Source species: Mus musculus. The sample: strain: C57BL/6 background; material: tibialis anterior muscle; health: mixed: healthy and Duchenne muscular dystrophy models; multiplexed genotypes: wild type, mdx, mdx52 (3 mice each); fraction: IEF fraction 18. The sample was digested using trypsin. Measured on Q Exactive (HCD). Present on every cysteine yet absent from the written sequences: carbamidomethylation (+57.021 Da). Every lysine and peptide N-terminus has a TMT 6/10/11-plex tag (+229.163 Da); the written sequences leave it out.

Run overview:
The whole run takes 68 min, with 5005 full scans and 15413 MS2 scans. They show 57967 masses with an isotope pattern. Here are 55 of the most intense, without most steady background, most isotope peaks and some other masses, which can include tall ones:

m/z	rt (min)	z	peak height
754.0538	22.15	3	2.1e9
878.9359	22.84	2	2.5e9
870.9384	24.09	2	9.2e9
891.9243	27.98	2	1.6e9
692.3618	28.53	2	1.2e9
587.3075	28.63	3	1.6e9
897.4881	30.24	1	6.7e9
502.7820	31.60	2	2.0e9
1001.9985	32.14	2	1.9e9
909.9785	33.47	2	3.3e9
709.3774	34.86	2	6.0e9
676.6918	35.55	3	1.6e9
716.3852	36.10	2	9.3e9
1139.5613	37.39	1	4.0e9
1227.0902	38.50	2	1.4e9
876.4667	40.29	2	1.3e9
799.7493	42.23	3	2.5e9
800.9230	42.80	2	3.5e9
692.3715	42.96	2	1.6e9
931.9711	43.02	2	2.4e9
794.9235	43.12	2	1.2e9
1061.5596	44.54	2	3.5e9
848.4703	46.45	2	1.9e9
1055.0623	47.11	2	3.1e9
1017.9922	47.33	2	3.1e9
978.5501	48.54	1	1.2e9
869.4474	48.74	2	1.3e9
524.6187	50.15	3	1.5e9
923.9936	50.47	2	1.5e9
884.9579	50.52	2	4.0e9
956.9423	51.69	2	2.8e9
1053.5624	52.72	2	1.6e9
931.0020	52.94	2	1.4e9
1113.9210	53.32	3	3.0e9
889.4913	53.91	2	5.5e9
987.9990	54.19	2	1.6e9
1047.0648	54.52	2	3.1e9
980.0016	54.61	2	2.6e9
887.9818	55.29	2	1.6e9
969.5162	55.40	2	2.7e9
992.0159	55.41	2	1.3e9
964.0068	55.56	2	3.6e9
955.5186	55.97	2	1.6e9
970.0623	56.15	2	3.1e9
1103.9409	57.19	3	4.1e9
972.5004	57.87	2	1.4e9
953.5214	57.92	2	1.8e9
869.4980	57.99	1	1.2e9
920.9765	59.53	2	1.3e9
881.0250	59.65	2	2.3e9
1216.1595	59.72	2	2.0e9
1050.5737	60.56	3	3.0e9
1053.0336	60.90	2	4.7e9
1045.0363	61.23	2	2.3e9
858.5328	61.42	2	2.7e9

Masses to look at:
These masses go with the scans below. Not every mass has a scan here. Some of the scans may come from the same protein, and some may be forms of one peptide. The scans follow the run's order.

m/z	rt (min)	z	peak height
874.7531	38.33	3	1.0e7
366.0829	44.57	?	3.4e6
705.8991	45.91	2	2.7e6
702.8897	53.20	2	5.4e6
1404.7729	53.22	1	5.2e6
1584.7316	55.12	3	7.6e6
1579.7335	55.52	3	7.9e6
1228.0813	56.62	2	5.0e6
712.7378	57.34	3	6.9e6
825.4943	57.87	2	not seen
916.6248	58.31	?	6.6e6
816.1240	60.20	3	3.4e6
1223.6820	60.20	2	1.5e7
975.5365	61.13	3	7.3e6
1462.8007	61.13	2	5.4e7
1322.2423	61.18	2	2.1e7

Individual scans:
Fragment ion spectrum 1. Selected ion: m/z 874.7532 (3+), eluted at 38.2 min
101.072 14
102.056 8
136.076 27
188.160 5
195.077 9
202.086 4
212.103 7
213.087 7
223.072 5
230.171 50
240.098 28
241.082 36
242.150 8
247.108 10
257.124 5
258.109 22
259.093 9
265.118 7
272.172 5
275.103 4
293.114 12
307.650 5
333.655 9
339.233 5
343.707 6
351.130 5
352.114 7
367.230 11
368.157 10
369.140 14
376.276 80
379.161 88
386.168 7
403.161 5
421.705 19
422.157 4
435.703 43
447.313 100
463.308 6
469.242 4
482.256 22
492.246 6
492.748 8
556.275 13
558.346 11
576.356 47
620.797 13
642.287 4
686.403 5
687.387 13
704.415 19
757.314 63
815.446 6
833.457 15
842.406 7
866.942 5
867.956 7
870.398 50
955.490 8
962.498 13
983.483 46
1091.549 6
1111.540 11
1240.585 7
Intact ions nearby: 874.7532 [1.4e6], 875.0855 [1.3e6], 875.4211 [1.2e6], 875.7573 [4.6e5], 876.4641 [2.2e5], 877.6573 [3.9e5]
Best match: HDCDLLQEQYEEEQEAK
Confidence: moderate
Peak labels: y2+ 447.313, b4++ 379.161, y1+ 376.276, b4+ 757.314, b5+ 870.398, tag ion 230.171, y3+ 576.356, b6+ 983.483, b5++ 435.703, EE-H2O internal 241.082, QE-H2O internal 240.098, immonium Y 136.076, QE internal 258.109, b2+ 482.256, y4+ 704.415, y5+ 833.457, immonium Q 101.072, b7++ 556.275, y4-NH3+ 687.387, b8++ 620.797, y6+ 962.498, YE internal 293.114, b7+ 1111.540, y3-H2O+ 558.346, b1+ 367.230, QEQ-H2O internal 368.157, EE internal 259.093, LQ internal 242.150, immonium E 102.056, a6+ 955.490, b6++ 13C 492.748, b8+ 1240.585, YE-CO internal 265.118, a5+ 842.406, QEQ internal 386.168, y7+ 1091.549, b6++ 492.246, y5-H2O+ 815.446, y4-H2O++ 343.707, y4-H2O+ 686.403, a1+ 339.233, b3+ 642.287, YEE internal 422.157, YE-H2O internal 275.103

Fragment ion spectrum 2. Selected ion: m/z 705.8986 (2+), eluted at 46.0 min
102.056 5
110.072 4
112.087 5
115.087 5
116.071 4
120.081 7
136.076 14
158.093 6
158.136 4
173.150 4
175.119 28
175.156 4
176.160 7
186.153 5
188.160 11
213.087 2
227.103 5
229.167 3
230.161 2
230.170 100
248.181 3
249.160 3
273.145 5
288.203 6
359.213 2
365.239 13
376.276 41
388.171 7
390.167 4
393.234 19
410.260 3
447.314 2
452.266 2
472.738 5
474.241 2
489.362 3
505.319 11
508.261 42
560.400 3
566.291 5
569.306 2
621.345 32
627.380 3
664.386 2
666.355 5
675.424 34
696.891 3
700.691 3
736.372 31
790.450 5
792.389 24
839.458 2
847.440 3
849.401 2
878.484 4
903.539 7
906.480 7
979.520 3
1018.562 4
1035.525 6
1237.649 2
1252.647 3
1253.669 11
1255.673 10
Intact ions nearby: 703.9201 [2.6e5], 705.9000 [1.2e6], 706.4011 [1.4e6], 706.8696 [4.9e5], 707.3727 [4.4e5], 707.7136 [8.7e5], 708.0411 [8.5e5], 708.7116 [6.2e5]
Best match: YDLDGLEK
Confidence: very high
Protein: Torsin-4A (Tor4a, Q8BH02)
Peak labels: tag ion 230.170, b2+ 508.261, y1+ 376.276, y4+ 675.424, b3+ 621.345, b4+ 736.372, b1+ 393.234, immonium Y 136.076, a1+ 365.239, y2+ 505.319, y6+ 903.539, b6+ 906.480, b7+ 1035.525, y5+ 790.450, immonium E 102.056, a6+ 878.484, y7+ 1018.562, precursor-H2O++ 696.891

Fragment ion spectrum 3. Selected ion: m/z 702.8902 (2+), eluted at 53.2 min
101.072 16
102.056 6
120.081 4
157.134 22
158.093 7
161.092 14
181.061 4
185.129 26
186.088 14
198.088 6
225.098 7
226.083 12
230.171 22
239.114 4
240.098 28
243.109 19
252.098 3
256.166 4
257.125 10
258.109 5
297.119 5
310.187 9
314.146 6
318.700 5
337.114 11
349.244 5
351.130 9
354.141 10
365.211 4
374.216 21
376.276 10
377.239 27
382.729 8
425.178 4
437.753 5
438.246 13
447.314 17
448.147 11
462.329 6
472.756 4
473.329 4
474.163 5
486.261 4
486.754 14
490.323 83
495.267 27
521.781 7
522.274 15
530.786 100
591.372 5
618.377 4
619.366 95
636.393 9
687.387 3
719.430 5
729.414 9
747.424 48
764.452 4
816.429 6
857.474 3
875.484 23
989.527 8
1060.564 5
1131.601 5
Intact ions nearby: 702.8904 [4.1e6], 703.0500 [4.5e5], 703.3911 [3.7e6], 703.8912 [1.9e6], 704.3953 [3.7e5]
Best match: FLEQQNAALAA
Confidence: very high
Protein: Desmin (Des, P31001)
Peak labels: b3+ 619.366, b2+ 490.323, b4+ 747.424, b1+ 377.239, b5+ 875.484, tag ion 230.171, immonium Q 101.072, y2+ 161.092, NAA internal 257.125, b4-H2O+ 729.414, b6+ 989.527, immonium E 102.056, QNA internal 314.146, a2+ 462.329, b7+ 1060.564, a1+ 349.244, b8+ 1131.601, a4+ 719.430, a3+ 591.372, y3-H2O+ 256.166, immonium F 120.081, b5-H2O+ 857.474

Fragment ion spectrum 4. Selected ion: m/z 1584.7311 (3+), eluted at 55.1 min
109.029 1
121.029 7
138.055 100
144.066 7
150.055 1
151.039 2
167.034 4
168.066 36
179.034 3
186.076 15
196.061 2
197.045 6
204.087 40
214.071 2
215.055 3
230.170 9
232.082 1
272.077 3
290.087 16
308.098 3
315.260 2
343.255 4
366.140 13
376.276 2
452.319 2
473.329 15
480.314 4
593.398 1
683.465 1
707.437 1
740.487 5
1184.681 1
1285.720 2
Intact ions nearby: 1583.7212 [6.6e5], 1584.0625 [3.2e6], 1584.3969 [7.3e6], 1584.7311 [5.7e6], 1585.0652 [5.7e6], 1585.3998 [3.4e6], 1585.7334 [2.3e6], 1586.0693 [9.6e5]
Best match: not identified

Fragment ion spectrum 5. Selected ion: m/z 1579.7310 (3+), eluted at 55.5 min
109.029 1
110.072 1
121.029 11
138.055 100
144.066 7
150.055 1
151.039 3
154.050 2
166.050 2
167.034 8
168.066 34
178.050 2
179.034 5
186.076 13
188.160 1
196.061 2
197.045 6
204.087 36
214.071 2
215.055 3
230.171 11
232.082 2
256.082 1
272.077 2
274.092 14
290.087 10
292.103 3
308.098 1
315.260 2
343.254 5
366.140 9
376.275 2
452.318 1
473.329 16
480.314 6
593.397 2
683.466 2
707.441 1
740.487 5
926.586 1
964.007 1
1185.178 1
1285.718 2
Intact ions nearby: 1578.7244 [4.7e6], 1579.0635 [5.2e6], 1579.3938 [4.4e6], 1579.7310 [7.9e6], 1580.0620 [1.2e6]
Best match: no confident match

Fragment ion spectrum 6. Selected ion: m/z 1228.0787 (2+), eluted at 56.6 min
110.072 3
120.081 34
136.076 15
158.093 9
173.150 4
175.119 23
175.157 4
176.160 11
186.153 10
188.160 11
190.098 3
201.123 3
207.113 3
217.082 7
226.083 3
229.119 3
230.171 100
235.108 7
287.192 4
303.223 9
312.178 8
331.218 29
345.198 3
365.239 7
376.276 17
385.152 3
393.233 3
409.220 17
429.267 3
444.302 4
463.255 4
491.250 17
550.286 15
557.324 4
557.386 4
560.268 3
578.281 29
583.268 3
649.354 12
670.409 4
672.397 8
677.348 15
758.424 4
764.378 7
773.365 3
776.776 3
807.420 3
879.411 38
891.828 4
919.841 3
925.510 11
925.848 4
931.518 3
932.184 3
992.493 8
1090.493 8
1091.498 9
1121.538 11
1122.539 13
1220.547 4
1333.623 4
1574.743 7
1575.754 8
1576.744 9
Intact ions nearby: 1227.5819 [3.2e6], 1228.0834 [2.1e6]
Best match: TCSVSDIEIENGFFSESFR as its M+2 isotope
Confidence: moderate
Alternative assignments: TCSVSDIEIEN[Deamidated]GFFSESFR as its M+1 isotope [very low]
Protein: Complement factor H-related protein C (Cfhr4, Q0KHD3)
Peak labels (top candidate): tag ion 230.171, b6+ 879.411, immonium F 120.081, b3+ 578.281, b1+ 331.218, y1+ 175.119, b2+ 491.250, y3+ 409.220, a3+ 550.286, b4+ 677.348, b8+ 13C 1122.539, a4+ 649.354, b8+ 1121.538, y1-NH3+ 158.093, a1+ 303.223, y9+ 13C 1091.498, y13+ 13C 1575.754, y9+ 1090.493, b7+ 992.493, FS internal 235.108, y13+ 1574.743, SE internal 217.082, b5+ 764.378, a2+ 463.255, FS-CO internal 207.113, b3-H2O+ 560.268, DI internal 229.119, DI-CO internal 201.123

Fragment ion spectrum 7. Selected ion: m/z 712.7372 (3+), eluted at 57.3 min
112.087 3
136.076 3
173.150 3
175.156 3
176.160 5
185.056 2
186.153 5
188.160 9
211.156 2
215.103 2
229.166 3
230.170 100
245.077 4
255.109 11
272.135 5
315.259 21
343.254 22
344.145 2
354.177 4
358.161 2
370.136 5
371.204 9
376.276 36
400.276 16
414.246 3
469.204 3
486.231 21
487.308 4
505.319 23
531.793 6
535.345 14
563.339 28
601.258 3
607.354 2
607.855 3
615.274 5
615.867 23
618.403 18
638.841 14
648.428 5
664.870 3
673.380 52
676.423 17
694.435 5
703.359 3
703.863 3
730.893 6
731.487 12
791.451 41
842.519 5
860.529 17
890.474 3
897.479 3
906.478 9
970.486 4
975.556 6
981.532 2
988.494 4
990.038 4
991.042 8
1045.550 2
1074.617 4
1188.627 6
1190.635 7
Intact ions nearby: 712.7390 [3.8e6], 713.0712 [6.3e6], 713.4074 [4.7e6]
Best match: IGYLN[Deamidated]DRVDELLEK
Confidence: very high
Protein: Cytosolic 5'-nucleotidase 3A (Nt5c3a, Q9D020)
Peak labels: tag ion 230.170, y9++ 673.380, b5+ 791.451, y1+ 376.276, b3+ 563.339, y8++ 615.867, y2+ 505.319, b1+ 343.254, N[Deamidated]DRV internal 486.231, a1+ 315.259, y3+ 618.403, y5+ 860.529, b4+ 676.423, b2+ 400.276, b9++ 638.841, a3+ 535.345, y4+ 731.487, DRV internal 371.204, b6+ 906.478, b7++ 531.793, y6+ 975.556, y10++ 730.893, y5-H2O+ 842.519, a4+ 648.428, DR internal 272.135, y7+ 1074.617, y2-H2O+ 487.308, DE internal 245.077, b10++ 13C 703.863, b10++ 703.359, y9-NH3++ 664.870, y13++ 897.479, immonium Y 136.076, y8-NH3++ 13C 607.855, immonium R-NH3 112.087, VD internal 215.103, LN[Deamidated]D internal 344.145, b7-NH3+ 1045.550, DEL internal 358.161, y8-NH3++ 607.354

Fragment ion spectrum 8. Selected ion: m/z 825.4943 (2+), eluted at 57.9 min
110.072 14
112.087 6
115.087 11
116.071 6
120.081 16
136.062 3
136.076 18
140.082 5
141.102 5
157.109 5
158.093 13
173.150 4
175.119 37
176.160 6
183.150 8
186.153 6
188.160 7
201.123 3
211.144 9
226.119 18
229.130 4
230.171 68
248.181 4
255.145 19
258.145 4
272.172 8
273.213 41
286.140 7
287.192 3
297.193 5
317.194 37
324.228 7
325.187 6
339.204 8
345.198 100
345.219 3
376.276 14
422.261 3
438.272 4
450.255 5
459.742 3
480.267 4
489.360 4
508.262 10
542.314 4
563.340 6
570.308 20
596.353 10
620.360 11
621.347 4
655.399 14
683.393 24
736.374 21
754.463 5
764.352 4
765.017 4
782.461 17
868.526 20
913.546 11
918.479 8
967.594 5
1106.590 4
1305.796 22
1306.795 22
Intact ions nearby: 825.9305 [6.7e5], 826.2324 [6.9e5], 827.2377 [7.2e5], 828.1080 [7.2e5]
Best match: DPQLVPILIDAAR
Confidence: very high
Protein: Sterol-4-alpha-carboxylate 3-dehydrogenase, decarboxylating (Nsdhl, Q9R1J0)
Peak labels: b1+ 345.198, tag ion 230.171, y1+ 175.119, y3+ 317.194, b4+ 683.393, y12+ 13C 1306.795, y12+ 1305.796, y8+ 868.526, b3+ 570.308, b5+ 782.461, a4+ 655.399, y1-NH3+ 158.093, PQL internal 339.204, PIL internal 324.228, immonium R-NH3 112.087, y9+ 967.594, y1-H2O+ 157.109, a5+ 754.463, a3+ 542.314, y2-NH3+ 229.130, PQLV internal 438.272

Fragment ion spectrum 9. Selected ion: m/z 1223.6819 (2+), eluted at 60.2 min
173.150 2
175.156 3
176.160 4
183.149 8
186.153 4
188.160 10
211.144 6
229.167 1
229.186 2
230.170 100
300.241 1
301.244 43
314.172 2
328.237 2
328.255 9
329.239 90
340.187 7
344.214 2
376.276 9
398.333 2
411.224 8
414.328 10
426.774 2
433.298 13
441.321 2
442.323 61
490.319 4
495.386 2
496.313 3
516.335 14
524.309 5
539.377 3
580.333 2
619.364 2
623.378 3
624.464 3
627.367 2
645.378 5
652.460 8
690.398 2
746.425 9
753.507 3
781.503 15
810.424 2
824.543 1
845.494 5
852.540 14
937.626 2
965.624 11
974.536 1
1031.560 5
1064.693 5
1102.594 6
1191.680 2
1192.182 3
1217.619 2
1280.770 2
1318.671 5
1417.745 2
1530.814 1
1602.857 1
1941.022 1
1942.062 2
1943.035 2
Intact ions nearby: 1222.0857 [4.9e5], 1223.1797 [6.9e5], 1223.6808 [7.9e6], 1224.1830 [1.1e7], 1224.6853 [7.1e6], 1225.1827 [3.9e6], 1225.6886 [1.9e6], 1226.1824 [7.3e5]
Best match: VLPLEALVTDAGEVTEM[Oxidation]GK
Confidence: very high
Protein: Stalled ribosome sensor GCN1 (Gcn1, E9PVA8)
Peak labels: tag ion 230.170, b1+ 329.239, b2+ 442.323, a1+ 301.244, b5+ 781.503, y3-CH4SO+ 516.335, b6+ 852.540, y2+ 433.298, b7+ 965.624, a2+ 414.328, y1+ 376.276, y5-CH4SO+ 746.425, PLEA internal 411.224, LP-CO internal 183.149, b4+ 652.460, PLE internal 340.187, y9-CH4SO+ 1102.594, LP internal 211.144, y8-CH4SO+ 1031.560, y6-CH4SO+ 845.494, b8+ 1064.693, y4-CH4SO+ 645.378, PLEAL internal 524.309, y11-CH4SO+ 1318.671, a4+ 624.464, precursor-CH4SO++ 13C 1192.182, b3+ 539.377, a5+ 753.507, PLEALV internal 623.378, y10-CH4SO+ 1217.619, y12-CH4SO+ 1417.745, LEA internal 314.172, y3+ 580.333, b10+ 1280.770, y5+ 810.424, precursor-CH4SO++ 1191.680, a7+ 937.626, y13-CH4SO+ 1530.814, a6+ 824.543, y7-CH4SO+ 974.536

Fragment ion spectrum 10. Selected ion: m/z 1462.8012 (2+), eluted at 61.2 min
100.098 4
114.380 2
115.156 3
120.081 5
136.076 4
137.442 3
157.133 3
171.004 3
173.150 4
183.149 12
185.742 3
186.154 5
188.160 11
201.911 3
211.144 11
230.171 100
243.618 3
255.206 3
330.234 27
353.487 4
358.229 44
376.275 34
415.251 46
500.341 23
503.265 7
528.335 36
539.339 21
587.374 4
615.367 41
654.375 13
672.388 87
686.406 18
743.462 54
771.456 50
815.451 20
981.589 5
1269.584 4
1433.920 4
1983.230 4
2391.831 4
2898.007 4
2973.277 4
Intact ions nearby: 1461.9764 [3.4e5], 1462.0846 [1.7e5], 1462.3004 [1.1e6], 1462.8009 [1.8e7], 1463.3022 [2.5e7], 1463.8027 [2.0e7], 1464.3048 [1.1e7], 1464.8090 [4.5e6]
Best match: QGLSGVPILSEEELSLLDEFYK
Confidence: very high
Protein: Caprin-1 (Caprin1, Q60865)
Peak labels: tag ion 230.171, b5+ 672.388, a6+ 743.462, b6+ 771.456, b2+ 415.251, b1+ 358.229, b4+ 615.367, b3+ 528.335, y1+ 376.275, a1+ 330.234, a3+ 500.341, y2+ 539.339, y4+ 815.451, y3+ 686.406, b5-H2O+ 654.375, PI-CO internal 183.149, PI internal 211.144, b8+ 981.589, immonium F 120.081, a4+ 587.374, immonium Y 136.076

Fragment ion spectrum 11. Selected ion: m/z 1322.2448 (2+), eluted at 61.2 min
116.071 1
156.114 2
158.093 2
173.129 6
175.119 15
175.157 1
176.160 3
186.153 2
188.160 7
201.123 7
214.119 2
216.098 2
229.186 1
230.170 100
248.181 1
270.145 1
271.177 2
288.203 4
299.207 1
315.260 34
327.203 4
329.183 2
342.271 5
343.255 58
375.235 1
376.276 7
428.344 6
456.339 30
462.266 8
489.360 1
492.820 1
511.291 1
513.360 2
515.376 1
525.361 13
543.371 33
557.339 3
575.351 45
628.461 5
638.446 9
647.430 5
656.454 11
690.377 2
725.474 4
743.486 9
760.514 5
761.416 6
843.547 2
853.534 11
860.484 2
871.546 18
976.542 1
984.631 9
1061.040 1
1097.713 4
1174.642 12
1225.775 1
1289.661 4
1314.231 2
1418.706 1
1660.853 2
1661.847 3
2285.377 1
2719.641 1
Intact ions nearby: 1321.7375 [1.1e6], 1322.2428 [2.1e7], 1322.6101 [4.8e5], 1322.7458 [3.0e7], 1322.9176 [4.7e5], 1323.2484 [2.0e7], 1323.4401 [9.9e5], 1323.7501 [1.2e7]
Best match: IISLSQLLQEDSLNVADLSSLR
Confidence: very high
Protein: Proteasome activator complex subunit 2 (Psme2, P97372)
Peak labels: tag ion 230.170, b1+ 343.255, y5+ 575.351, a1+ 315.260, b3+ 543.371, b2+ 456.339, b6+ 871.546, y1+ 175.119, b3-H2O+ 525.361, y11+ 1174.642, b4+ 656.454, b6-H2O+ 853.534, b4-H2O+ 638.446, b7+ 984.631, b5+ 743.486, y4+ 462.266, IS internal 201.123, y7+ 761.416, a2+ 428.344, IS-CO internal 173.129, a4+ 628.461, b8+ 1097.713, y2+ 288.203, b5-H2O+ 725.474, y12+ 1289.661, LNV internal 327.203, y5-H2O+ 557.339, a6+ 843.547, y8+ 860.484, y1-NH3+ 158.093, y6+ 690.377, y2-NH3+ 271.177, SQ internal 216.098, LSQ internal 329.183, NV internal 214.119, y13+ 1418.706, b9+ 1225.775, a3+ 515.376, y3+ 375.235

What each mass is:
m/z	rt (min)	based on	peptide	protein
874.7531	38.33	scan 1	HDCDLLQEQYEEEQEAK (uncertain)	-
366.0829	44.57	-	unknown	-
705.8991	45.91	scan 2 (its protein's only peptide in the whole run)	YDLDGLEK	Tor4a (rests on one peptide)
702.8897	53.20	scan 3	FLEQQNAALAA	Des
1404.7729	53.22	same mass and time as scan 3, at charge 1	FLEQQNAALAA	Des
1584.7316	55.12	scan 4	unknown	-
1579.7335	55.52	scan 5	unknown	-
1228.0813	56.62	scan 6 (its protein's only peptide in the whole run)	TCSVSDIEIENGFFSESFR as its M+2 isotope (uncertain)	Cfhr4 (rests on one peptide)
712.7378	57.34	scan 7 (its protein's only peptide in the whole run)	IGYLN[Deamidated]DRVDELLEK	Nt5c3a (rests on one peptide)
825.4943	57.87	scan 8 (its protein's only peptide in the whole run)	DPQLVPILIDAAR	Nsdhl (rests on one peptide)
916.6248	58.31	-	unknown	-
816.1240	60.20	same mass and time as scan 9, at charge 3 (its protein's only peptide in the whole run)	VLPLEALVTDAGEVTEM[Oxidation]GK	Gcn1 (rests on one peptide)
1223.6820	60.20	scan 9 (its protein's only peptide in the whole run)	VLPLEALVTDAGEVTEM[Oxidation]GK	Gcn1 (rests on one peptide)
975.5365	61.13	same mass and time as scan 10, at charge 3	QGLSGVPILSEEELSLLDEFYK	Caprin1
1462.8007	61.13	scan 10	QGLSGVPILSEEELSLLDEFYK	Caprin1
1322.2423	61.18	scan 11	IISLSQLLQEDSLNVADLSSLR	Psme2